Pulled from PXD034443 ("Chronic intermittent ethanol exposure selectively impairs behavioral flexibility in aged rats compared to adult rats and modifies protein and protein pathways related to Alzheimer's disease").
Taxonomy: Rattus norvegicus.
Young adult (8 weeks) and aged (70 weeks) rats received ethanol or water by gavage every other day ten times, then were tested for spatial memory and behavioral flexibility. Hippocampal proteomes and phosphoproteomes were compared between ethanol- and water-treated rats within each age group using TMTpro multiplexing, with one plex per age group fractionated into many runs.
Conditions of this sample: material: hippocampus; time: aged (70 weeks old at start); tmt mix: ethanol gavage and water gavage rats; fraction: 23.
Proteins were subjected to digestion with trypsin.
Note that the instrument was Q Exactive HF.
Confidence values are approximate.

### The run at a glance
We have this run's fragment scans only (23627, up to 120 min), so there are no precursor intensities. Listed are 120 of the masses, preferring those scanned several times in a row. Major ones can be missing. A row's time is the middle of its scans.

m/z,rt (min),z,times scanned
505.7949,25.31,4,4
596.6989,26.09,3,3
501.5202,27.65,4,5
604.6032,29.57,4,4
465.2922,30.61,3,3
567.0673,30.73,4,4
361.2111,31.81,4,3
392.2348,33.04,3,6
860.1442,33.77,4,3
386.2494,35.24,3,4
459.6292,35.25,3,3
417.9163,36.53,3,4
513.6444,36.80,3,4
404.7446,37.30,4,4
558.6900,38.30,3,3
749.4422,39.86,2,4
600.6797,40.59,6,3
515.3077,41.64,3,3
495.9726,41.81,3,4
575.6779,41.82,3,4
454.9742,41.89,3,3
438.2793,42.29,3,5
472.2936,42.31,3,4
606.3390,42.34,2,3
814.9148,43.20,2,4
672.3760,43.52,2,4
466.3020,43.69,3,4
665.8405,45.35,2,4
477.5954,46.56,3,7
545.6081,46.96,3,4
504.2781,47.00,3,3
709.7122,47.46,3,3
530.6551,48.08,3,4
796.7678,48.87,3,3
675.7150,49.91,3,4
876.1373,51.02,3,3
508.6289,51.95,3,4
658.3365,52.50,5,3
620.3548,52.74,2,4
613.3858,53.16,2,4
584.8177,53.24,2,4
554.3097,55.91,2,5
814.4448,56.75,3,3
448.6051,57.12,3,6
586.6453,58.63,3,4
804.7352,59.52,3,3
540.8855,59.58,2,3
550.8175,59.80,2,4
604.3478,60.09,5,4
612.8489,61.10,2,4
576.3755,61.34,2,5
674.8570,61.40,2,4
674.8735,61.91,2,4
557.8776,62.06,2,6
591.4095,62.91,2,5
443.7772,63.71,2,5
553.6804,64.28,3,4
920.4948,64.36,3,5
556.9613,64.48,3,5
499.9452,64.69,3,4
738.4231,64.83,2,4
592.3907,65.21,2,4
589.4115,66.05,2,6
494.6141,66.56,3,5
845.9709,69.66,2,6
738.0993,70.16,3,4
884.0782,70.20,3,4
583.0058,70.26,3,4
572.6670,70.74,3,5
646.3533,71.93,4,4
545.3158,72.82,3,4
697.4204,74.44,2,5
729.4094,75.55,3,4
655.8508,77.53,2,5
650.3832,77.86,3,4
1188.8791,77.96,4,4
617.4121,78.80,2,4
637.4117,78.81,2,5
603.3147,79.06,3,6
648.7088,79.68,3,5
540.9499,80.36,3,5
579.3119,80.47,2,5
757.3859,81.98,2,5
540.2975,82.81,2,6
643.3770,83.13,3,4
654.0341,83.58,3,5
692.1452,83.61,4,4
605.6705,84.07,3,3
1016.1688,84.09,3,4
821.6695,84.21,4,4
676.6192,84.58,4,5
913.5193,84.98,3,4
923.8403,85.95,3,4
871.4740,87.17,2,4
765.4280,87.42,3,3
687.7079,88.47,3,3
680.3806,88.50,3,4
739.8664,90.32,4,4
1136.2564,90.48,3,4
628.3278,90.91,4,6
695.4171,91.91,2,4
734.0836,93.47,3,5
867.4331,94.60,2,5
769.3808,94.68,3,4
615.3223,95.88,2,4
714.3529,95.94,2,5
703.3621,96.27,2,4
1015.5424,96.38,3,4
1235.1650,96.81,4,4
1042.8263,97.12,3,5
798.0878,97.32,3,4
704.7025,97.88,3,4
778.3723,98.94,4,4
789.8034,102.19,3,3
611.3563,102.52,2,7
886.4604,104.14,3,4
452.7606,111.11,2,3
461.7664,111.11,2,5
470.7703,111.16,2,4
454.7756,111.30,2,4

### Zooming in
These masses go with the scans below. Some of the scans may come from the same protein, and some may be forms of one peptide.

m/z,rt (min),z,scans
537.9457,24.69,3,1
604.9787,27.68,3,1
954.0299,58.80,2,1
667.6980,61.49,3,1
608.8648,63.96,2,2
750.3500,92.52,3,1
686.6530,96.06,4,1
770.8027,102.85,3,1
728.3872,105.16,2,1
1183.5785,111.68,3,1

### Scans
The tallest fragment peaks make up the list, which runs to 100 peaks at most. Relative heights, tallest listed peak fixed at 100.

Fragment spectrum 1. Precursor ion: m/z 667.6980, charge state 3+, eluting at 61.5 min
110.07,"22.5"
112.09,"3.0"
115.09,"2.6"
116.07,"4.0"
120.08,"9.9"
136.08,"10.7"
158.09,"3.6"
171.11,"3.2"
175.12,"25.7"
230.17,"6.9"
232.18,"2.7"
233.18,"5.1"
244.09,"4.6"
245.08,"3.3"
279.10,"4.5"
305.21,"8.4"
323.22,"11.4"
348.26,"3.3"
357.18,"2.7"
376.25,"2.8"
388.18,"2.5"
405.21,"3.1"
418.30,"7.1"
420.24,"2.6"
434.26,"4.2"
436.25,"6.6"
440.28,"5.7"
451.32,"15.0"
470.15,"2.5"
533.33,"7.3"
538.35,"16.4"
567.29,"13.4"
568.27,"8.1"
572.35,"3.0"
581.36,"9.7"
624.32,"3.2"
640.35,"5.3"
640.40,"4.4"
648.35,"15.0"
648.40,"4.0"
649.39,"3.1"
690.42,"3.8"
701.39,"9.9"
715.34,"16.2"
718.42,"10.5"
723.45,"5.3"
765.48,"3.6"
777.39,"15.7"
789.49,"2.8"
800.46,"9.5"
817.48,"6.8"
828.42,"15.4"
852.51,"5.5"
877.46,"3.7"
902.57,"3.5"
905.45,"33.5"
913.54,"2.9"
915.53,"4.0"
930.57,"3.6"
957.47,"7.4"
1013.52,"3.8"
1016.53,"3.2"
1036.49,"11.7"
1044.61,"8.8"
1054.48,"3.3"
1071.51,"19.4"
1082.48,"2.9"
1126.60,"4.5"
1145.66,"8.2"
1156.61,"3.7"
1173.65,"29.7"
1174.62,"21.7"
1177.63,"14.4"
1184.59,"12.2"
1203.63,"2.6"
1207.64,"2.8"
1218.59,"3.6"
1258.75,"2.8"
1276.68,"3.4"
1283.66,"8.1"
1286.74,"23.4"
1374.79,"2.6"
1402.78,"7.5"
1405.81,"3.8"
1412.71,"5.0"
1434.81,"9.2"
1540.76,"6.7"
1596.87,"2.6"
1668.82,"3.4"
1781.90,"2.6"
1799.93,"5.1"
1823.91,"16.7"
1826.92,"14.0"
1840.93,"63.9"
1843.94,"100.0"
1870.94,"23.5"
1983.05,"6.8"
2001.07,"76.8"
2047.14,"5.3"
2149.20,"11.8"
Annotation: Imm-R-NH3 112.09; Imm-F 120.08; Imm-Y 136.08; y1-NH3 158.09; y1 175.12; whole tag 305.21; int. QEV 357.18; y3-NH3 388.18; y3 405.21; y4 568.27; b2-NH3 572.35; a3 690.42; b3-NH3 701.39; y5 715.34; b3 718.42; a4 789.49; b4-NH3 800.46; b4 817.48; y6 828.42; a5 902.57; b5-NH3 913.54; b5 930.57; y7 957.47; b6 1044.61; y8-NH3 1054.48; y8 1071.51; a7 1145.66; b7 1173.65; y9 1184.59; a8 1258.75; y10 1283.66; b8 1286.74; y11 1412.71; y12 1540.76; b10 1596.87; parent 2001.07
Best candidate: [+304.2071]-RQEVINELFYTER [secure]

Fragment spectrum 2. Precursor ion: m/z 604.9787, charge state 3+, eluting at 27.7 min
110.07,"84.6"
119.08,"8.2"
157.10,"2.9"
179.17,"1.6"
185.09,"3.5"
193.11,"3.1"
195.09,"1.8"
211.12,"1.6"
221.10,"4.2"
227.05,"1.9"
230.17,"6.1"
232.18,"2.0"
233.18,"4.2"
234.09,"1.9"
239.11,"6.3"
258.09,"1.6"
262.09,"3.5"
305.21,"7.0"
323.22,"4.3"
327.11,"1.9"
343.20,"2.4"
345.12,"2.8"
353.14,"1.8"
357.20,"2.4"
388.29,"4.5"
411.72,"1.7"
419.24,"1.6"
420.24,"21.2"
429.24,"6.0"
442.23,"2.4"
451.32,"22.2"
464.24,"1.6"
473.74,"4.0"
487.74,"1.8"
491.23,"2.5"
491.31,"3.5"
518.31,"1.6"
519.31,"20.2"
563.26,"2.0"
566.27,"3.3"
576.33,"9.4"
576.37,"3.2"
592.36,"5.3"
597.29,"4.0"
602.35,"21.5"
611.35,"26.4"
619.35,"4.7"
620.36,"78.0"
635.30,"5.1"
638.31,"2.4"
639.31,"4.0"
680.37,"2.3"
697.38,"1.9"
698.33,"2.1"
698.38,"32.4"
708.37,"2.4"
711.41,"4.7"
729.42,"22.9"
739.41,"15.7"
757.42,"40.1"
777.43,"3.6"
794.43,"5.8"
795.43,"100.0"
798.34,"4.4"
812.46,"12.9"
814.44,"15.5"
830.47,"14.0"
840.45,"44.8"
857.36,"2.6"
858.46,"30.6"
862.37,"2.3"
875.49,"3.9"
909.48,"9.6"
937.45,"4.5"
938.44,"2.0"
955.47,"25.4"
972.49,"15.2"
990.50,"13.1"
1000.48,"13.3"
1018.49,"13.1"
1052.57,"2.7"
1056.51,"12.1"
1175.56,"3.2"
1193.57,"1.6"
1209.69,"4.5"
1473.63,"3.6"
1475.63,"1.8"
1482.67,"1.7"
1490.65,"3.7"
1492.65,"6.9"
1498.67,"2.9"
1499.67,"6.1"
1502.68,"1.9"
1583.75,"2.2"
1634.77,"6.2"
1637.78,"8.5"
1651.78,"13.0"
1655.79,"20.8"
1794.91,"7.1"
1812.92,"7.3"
Annotation: Imm-H 110.07; int. PS-CO 157.10; int. PS 185.09; int. TH-CO 211.12; int. TH-H2O 221.10; int. TC[+57.0215]-CO 234.09; int. TH 239.11; int. C[+57.0215]P 258.09; int. TC[+57.0215] 262.09; whole tag 305.21; int. C[+57.0215]PS-H2O 327.11; int. C[+57.0215]PS 345.12; b1 420.24; y1 451.32; a2 491.31; b2 519.31; a3 592.36; y7 2+ 597.29; b3-H2O 602.35; y2 611.35; b3 620.36; y3-H2O 680.37; y3 698.38; a4 729.42; b4-H2O 739.41; b4 757.42; y4-H2O 777.43; y4 795.43; a5 830.47; b5-H2O 840.45; b5 858.46; y5-H2O 937.45; y5-NH3 938.44; y5 955.47; a6 990.50; b6-H2O 1000.48; b6 1018.49; y6 1056.51; y7-H2O 1175.56; y7 1193.57; parent 1812.92
Best candidate: [+304.2071]-DVTHTC[+57.0215]PSC[+57.0215]K[+304.2071] [secure]

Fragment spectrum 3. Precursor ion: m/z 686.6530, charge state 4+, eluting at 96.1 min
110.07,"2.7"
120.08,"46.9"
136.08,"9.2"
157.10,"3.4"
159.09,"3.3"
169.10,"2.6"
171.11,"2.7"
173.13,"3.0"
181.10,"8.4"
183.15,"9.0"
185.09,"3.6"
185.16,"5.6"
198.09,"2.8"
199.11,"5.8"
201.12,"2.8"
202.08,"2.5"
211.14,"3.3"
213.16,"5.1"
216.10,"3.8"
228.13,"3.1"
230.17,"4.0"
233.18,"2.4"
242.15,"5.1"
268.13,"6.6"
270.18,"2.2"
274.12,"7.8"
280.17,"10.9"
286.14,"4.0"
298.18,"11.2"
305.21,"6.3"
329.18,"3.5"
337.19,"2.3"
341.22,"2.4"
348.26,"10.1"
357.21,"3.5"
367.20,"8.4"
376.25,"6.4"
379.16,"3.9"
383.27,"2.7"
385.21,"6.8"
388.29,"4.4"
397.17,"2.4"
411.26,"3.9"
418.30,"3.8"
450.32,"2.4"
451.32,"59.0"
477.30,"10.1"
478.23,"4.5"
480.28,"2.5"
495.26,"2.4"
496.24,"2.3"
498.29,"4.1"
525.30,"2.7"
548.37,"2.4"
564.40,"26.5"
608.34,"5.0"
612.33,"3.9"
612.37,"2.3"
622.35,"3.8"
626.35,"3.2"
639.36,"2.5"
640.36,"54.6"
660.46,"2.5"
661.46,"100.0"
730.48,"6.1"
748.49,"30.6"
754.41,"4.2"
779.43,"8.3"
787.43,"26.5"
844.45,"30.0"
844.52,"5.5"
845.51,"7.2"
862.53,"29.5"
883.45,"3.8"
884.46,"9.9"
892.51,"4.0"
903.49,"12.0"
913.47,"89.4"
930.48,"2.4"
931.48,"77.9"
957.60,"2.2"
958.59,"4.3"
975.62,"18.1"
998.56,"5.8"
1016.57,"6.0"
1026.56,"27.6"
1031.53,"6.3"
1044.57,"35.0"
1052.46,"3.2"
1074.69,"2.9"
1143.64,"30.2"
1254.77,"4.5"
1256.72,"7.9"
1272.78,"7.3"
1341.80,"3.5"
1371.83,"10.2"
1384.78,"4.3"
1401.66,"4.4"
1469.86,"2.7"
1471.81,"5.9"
Annotation: Imm-F 120.08; Imm-Y 136.08; int. SP-CO 157.10; int. PT-CO 171.11; int. SI-CO 173.13; int. PT-H2O 181.10; int. PL-CO 183.15; int. SP 185.09; int. IV-CO 185.16; int. QS-H2O 198.09; int. PT 199.11; int. SI 201.12; int. NS 202.08; int. PL 211.14; int. IV 213.16; int. QS 216.10; int. IN 228.13; int. LQ 242.15; int. SPT-H2O 268.13; int. PTV-H2O 280.17; int. SPT 286.14; int. PTV 298.18; whole tag 305.21; int. LQS 329.18; int. VLQ 341.22; a1 348.26; int. GSIV 357.21; b1 376.25; int. SPTV 385.21; int. PTVI 411.26; y1 451.32; b2 477.30; int. PTVIN 525.30; y2 564.40; int. PTVINS 612.33; a3 612.37; b3-H2O 622.35; b3 640.36; y3 661.46; y4-H2O 730.48; y4 748.49; b4 787.43; b5 844.45; y5-H2O 844.52; y5-NH3 845.51; y5 862.53; a6 903.49; b6-H2O 913.47; b6 931.48; y6-H2O 957.60; y6-NH3 958.59; y6 975.62; a7 1016.57; b7-H2O 1026.56; b7 1044.57; y7 1074.69; b8 1143.64; y9-H2O 1254.77; b9 1256.72; y9 1272.78; y10-H2O 1341.80; b10 1384.78; y11-H2O 1469.86; b11 1471.81
Best candidate: [+304.2071]-ATYFGSIVLQSPTVINSPLK[+304.2071] [secure]

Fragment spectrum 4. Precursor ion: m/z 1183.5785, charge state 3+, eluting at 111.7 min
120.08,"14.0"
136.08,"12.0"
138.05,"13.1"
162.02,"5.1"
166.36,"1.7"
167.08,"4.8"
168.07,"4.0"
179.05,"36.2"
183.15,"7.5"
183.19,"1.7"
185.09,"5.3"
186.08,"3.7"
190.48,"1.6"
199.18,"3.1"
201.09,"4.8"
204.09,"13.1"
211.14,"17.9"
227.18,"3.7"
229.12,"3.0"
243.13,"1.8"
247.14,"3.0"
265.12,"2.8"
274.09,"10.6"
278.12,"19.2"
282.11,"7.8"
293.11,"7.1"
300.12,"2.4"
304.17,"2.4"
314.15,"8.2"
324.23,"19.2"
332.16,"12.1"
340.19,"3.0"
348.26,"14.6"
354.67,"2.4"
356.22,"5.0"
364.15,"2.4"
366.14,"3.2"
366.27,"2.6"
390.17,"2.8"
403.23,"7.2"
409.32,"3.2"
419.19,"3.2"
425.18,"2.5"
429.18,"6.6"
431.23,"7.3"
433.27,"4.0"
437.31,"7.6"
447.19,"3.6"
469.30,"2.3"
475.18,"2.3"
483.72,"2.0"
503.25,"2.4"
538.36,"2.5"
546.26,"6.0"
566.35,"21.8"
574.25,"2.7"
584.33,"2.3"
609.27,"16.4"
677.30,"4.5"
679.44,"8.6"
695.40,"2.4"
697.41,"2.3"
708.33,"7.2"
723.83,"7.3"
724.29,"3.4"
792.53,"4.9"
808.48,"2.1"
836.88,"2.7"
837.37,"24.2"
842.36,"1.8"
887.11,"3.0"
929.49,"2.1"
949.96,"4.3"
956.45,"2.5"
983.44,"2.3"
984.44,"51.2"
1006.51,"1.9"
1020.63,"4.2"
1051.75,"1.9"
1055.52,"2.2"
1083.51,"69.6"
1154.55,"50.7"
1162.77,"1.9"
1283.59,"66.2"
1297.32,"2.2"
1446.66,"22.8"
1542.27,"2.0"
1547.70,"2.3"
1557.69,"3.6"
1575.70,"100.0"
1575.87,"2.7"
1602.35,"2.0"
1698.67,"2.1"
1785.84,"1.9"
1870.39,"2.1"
Annotation: Imm-F 120.08; Imm-Y 136.08; int. PS-H2O 167.08; y1 179.05; int. PL-CO 183.15; int. PS 185.09; int. LL-CO 199.18; int. AE 201.09; int. PL 211.14; int. LL 227.18; int. VE 229.12; int. LE 243.13; int. FV 247.14; int. EY-CO 265.12; y2 278.12; int. DPS-H2O 282.11; int. EY 293.11; int. DPS 300.12; int. PSF-H2O 314.15; int. PLL 324.23; int. PSF 332.16; int. EPL 340.19; int. LLE 356.22; int. AEY 364.15; int. YEP 390.17; y3 425.18; int. PSFV 431.23; b1 433.27; int. PLLL 437.31; int. DPSF 447.19; int. LLLE 469.30; int. EVMD 475.18; int. YEPL 503.25; int. PLLLE 566.35; y5 609.27; int. PLLLEI 679.44; b3 708.33; y6 724.29; b4 837.37; a5 956.45; b5 984.44; a6 1055.52; b6 1083.51; b7 1154.55; b8 1283.59; b9 1446.66; a10 1547.70; b10-H2O 1557.69; b10 1575.70; b12 1785.84
Best candidate: [+304.2071]-QC[+57.0215]DEFVAEYEPLLLEILVEVMDPSFVC[+57.0215] [secure]

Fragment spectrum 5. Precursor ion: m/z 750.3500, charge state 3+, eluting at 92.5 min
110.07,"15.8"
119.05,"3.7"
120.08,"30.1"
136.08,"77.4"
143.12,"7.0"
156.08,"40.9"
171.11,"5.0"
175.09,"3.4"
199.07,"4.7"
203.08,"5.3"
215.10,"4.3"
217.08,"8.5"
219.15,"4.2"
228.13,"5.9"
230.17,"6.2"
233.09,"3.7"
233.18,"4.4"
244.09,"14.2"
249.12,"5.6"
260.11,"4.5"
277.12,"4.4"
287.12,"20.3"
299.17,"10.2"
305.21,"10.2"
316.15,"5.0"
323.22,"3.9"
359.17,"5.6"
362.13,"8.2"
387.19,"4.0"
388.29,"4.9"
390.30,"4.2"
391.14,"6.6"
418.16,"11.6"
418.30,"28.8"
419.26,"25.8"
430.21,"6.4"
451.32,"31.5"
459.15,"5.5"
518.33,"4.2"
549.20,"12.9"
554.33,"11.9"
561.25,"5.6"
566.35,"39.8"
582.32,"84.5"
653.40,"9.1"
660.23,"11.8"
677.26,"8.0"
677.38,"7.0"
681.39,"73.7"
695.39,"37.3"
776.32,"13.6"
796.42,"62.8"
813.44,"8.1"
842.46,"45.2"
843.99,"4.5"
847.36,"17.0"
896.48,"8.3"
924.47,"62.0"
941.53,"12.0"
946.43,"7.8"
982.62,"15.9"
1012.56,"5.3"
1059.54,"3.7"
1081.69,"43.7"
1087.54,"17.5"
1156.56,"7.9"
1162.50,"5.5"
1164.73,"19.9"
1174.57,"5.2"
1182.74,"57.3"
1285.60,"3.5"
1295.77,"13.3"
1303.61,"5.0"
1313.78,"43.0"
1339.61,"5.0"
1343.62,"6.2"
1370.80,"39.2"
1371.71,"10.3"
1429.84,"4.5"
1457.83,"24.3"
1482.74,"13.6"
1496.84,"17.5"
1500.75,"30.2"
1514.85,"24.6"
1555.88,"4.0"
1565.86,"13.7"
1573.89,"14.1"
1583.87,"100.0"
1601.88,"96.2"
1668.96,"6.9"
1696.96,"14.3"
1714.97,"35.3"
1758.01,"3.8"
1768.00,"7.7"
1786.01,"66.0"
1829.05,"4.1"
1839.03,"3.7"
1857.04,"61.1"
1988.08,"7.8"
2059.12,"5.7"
Annotation: Imm-H 110.07; Imm-Y 136.08; y1 156.08; y2 287.12; int. AVQ 299.17; whole tag 305.21; int. SEV 316.15; int. VQM 359.17; int. SEVA 387.19; int. QMM 391.14; y3 418.16; b1 419.26; int. AVQM 430.21; y4 549.20; a2 554.33; b2 582.32; a3 653.40; y5-NH3 660.23; y5 677.26; b3 681.39; y6 776.32; b4 796.42; y7 847.36; a5 896.48; b5 924.47; y8 946.43; a6 1059.54; b6 1087.54; b7-H2O 1156.56; y10 1162.50; b7 1174.57; b8-H2O 1285.60; b8 1303.61
Best candidate: [+304.2071]-NYVDQYSEVAVQMMMH [secure]

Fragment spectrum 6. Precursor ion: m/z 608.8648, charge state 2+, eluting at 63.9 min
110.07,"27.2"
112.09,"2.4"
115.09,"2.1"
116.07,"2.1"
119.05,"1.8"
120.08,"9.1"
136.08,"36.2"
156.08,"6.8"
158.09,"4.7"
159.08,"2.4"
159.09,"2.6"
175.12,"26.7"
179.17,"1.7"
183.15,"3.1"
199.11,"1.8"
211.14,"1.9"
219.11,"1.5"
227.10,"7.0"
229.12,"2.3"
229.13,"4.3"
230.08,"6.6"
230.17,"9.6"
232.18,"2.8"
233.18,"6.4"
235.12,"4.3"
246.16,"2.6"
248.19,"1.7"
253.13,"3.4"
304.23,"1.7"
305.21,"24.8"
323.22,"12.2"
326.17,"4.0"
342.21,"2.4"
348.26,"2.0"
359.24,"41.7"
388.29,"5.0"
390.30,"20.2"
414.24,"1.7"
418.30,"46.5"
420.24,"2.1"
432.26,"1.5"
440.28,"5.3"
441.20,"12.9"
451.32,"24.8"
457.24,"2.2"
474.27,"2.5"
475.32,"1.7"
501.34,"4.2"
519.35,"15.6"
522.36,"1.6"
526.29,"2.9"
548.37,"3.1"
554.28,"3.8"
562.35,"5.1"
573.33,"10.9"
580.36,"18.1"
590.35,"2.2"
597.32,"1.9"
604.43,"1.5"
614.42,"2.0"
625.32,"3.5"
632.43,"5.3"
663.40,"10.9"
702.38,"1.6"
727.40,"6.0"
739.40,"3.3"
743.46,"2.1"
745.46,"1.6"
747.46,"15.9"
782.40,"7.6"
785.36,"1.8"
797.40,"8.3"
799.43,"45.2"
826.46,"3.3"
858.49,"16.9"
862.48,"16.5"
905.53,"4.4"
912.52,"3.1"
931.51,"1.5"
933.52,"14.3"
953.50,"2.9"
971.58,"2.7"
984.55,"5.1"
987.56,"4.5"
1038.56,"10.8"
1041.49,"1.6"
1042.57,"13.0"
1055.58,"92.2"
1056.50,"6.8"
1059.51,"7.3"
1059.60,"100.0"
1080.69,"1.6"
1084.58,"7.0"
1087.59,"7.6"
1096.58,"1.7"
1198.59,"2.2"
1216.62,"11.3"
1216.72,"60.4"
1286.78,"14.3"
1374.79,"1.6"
Annotation: Imm-R-NH3 112.09; y1-NH3 158.09; y1 175.12; y2-NH3 229.13; y2 246.16; whole tag 305.21; int. PEV 326.17; y3-NH3 342.21; y3 359.24; a1 390.30; b1 418.30; int. PEVD 441.20; y4-NH3 457.24; y4 474.27; int. PEVDL 554.28; y5 573.33; int. PEVDLA 625.32; y6 702.38; b4 743.46; y7-NH3 782.40; y7 799.43; b5 858.49; b6 971.58; parent 1216.72
Best candidate: [+304.2071]-IPEVDLAR [secure]

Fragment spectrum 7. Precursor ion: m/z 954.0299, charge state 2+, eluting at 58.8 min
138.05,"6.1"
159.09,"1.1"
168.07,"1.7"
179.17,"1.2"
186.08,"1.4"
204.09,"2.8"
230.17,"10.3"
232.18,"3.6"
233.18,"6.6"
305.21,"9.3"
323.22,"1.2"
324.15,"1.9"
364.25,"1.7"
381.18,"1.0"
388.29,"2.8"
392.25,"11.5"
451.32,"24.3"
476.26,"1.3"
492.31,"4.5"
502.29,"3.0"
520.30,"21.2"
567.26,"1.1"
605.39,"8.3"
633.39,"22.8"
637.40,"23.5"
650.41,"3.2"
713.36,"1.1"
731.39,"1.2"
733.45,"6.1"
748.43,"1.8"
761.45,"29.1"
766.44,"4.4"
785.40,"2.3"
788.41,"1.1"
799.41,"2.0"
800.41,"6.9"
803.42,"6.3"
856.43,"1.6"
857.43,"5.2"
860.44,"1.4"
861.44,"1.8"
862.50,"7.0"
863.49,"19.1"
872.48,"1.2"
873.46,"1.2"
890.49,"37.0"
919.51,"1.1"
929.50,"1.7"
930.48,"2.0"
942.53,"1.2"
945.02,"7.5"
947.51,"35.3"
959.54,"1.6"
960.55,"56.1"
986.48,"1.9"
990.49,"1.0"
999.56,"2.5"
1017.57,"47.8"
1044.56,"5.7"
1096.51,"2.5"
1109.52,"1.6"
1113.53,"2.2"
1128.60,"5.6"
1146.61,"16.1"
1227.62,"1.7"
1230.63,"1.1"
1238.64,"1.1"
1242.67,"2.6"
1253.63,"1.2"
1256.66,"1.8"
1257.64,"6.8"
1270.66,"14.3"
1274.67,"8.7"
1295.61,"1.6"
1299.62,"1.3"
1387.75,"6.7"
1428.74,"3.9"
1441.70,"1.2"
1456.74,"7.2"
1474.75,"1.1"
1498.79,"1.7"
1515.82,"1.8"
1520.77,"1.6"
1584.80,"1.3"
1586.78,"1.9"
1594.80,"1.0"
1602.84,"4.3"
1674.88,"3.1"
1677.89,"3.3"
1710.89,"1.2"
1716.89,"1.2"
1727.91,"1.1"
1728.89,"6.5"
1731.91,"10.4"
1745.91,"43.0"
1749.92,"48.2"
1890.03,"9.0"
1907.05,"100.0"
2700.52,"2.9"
Annotation: Imm-W 159.09; whole tag 305.21; int. PPE 324.15; a1 364.25; int. EGPP 381.18; b1 392.25; y1 451.32; a2 492.31; b2-H2O 502.29; b2 520.30; a3 605.39; b3 633.39; y2 637.40; a4 733.45; y3-H2O 748.43; b4 761.45; y3 766.44; a5 862.50; y4 863.49; b5-H2O 872.48; b5-NH3 873.46; b5 890.49; a6 919.51; b6-H2O 929.50; b6-NH3 930.48; y5-H2O 942.53; parent-H2O 2+ 945.02; b6 947.51; y5 960.55; y6-H2O 999.56; y6 1017.57; b7 1044.56; y7-H2O 1128.60; y7 1146.61; a9 1242.67; b9-NH3 1253.63; y8-H2O 1256.66; y8-NH3 1257.64; b9 1270.66; y8 1274.67; y9 1387.75; a10 1428.74; b10 1456.74; y10-NH3 1498.79; y10 1515.82; parent 1907.05
Best candidate: [+304.2071]-SQLQEGPPEWK[+304.2071] [secure]

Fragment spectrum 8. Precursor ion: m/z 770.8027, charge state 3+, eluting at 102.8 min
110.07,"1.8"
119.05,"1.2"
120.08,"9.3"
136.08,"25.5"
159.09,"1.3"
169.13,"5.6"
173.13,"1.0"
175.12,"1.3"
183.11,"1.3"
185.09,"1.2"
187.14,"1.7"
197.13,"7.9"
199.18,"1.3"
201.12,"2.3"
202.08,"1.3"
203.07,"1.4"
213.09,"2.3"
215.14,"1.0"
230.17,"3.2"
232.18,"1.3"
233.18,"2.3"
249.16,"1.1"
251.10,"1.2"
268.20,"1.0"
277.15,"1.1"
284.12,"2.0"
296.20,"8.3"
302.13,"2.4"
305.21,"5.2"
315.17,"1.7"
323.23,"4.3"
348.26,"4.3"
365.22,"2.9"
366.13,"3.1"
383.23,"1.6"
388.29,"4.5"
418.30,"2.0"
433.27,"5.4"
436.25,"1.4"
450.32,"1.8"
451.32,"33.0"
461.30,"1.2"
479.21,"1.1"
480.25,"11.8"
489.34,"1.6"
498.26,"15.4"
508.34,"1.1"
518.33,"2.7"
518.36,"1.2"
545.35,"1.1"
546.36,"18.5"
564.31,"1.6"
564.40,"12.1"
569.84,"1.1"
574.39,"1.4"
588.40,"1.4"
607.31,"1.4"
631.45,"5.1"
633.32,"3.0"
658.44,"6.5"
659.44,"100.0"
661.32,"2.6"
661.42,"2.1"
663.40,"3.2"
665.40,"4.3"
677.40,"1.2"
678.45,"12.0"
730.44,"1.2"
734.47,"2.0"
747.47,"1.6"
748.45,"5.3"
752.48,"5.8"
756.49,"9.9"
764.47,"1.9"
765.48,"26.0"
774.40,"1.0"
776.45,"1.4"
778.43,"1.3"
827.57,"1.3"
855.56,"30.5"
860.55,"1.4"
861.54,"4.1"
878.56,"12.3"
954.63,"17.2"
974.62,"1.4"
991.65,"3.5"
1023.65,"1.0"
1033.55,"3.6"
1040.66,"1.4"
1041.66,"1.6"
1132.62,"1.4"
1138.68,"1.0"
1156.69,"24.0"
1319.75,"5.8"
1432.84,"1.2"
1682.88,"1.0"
Annotation: Imm-Y 136.08; int. PV-CO 169.13; int. LS-CO 173.13; int. LS-H2O 183.11; int. PV 197.13; int. LS 201.12; int. SN 202.08; int. SD 203.07; int. YL-CO 249.16; int. YL 277.15; int. VSD-H2O 284.12; int. PVV 296.20; int. VSD 302.13; whole tag 305.21; int. LSN 315.17; int. SDY 366.13; int. PVVS 383.23; b1 433.27; y1 451.32; int. SDYL 479.21; int. PVVSD 498.26; a2 518.36; b2 546.36; y2 564.40; a3 631.45; b3 659.44; int. PVVSDY 661.32; y3-NH3 661.42; y3 678.45; y4-H2O 747.47; y4-NH3 748.45; b4 756.49; y4 765.48; a5 827.57; b5 855.56; y5-H2O 860.55; y5-NH3 861.54; y5 878.56; b6 954.63; y6-NH3 974.62; y6 991.65; b7-H2O 1023.65; b7 1041.66; b8-H2O 1138.68; b8 1156.69; b9 1319.75; b10 1432.84
Best candidate: [+304.2071]-QLIPVVSDYLLSNLK[+304.2071] [secure]

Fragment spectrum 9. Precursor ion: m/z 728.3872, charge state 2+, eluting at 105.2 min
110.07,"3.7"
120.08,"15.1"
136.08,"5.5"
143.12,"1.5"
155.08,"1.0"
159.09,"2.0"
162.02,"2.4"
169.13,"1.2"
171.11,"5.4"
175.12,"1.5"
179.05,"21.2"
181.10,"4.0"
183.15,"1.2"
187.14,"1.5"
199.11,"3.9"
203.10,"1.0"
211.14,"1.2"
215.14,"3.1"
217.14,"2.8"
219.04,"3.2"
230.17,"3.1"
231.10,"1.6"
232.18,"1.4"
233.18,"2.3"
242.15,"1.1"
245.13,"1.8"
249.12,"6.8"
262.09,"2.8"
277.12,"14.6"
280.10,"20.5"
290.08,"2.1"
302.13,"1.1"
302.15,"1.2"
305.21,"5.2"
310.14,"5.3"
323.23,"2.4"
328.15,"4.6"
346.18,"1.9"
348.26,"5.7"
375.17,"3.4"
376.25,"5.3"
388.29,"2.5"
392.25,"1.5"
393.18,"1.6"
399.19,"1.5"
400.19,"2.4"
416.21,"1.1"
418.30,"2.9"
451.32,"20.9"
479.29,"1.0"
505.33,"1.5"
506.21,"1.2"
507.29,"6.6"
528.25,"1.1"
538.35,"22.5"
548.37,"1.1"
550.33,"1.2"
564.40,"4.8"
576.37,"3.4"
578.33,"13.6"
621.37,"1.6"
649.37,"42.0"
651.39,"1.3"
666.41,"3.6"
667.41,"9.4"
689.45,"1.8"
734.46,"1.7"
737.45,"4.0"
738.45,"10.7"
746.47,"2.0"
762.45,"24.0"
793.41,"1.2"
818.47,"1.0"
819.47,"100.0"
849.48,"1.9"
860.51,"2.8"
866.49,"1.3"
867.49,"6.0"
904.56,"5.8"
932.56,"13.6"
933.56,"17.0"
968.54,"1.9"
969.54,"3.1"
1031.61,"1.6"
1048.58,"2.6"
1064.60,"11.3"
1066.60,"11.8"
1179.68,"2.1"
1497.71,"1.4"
Annotation: int. LG-CO 143.12; int. LG 171.11; y1 179.05; int. LT-CO 187.14; int. LT 215.14; int. LM-CO 217.14; int. ALG 242.15; int. LM 245.13; y2-H2O 262.09; y2 280.10; int. GLM 302.15; whole tag 305.21; int. MLT 346.18; a1 348.26; y3-H2O 375.17; b1 376.25; y3 393.18; a2 479.29; y4-H2O 506.21; b2 507.29; a3 550.33; b3 578.33; a4 621.37; b4 649.37; a5 734.46; b5 762.45; b6 819.47; a7 904.56; b7 932.56
Best candidate: [+304.2071]-AMAALGLMLTC[+57.0215] [secure]

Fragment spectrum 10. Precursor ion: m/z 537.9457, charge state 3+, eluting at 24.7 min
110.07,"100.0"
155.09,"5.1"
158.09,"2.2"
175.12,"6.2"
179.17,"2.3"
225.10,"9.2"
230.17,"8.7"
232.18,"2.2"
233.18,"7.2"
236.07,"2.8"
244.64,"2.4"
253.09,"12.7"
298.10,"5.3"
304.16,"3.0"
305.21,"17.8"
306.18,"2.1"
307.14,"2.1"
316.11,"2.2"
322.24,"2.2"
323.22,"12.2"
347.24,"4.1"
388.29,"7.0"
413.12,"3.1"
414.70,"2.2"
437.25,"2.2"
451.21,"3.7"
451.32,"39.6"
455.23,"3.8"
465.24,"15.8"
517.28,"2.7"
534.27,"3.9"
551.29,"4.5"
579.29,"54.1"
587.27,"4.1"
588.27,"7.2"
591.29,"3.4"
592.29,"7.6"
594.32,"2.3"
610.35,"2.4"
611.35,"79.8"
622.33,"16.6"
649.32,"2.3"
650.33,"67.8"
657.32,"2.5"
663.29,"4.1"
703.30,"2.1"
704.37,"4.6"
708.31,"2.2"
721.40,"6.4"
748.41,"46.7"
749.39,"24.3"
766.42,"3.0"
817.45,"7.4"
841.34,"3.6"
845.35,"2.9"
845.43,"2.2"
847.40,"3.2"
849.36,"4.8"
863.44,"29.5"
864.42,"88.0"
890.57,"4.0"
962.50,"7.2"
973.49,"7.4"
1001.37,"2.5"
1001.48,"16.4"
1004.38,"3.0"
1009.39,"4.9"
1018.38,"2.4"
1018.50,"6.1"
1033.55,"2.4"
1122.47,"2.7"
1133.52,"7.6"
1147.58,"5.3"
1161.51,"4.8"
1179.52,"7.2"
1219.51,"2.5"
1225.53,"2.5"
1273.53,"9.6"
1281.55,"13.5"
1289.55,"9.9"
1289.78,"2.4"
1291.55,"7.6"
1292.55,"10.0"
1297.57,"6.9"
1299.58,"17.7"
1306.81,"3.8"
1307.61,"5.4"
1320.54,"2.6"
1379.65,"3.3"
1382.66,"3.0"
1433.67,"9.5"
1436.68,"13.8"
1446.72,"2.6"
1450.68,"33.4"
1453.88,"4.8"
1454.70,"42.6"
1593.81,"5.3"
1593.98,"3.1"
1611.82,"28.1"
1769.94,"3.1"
Annotation: Imm-H 110.07; int. DH-CO 225.10; int. DH 253.09; int. HC[+57.0215] 298.10; whole tag 305.21; y2 2+ 306.18; int. DHC[+57.0215] 413.12; a1 437.25; y1 451.32; b1 465.24; y6 2+ 517.28; a2 551.29; b2 579.29; y2-NH3 594.32; y2 611.35; a3 622.33; b3 650.33; a4 721.40; y3 748.41; b4 749.39; y4-H2O 845.43; b5-NH3 847.40; y4 863.44; b5 864.42; y5 962.50; a6 973.49; b6 1001.48; y6 1033.55; a7 1133.52; y7 1147.58; b7 1161.51; parent 1611.82
Best candidate: [+304.2071]-C[+57.0215]NAVDHC[+57.0215]K[+304.2071] [secure]

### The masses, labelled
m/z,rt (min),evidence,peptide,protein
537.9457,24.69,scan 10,[+304.2071]-C[+57.0215]NAVDHC[+57.0215]K[+304.2071],Psap
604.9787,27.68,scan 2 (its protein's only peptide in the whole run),[+304.2071]-DVTHTC[+57.0215]PSC[+57.0215]K[+304.2071],Cdip1 (rests on one peptide)
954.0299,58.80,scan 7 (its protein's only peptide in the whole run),[+304.2071]-SQLQEGPPEWK[+304.2071],Fga (rests on one peptide)
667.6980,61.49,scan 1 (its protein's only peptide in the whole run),[+304.2071]-RQEVINELFYTER,Arhgef12 (rests on one peptide)
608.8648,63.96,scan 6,[+304.2071]-IPEVDLAR,Psap
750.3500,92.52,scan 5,[+304.2071]-NYVDQYSEVAVQMMMH,Psap
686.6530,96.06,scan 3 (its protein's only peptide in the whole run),[+304.2071]-ATYFGSIVLQSPTVINSPLK[+304.2071],Pltp (rests on one peptide)
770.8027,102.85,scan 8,[+304.2071]-QLIPVVSDYLLSNLK[+304.2071],Htt
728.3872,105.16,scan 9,[+304.2071]-AMAALGLMLTC[+57.0215],Htt
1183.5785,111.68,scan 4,[+304.2071]-QC[+57.0215]DEFVAEYEPLLLEILVEVMDPSFVC[+57.0215],Psap

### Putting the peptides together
- Scans 4, 5, 6 and 10: 4 peptides of Prosaposin (Psap, P10960). These scans cover residues 158-165, 242-257, 480-506 and 542-549 of its 554 residues.
- Scans 8 and 9: 2 peptides of Huntingtin (Htt, P51111). These scans cover residues 2769-2783 and 2883-2893 of its 3110 residues.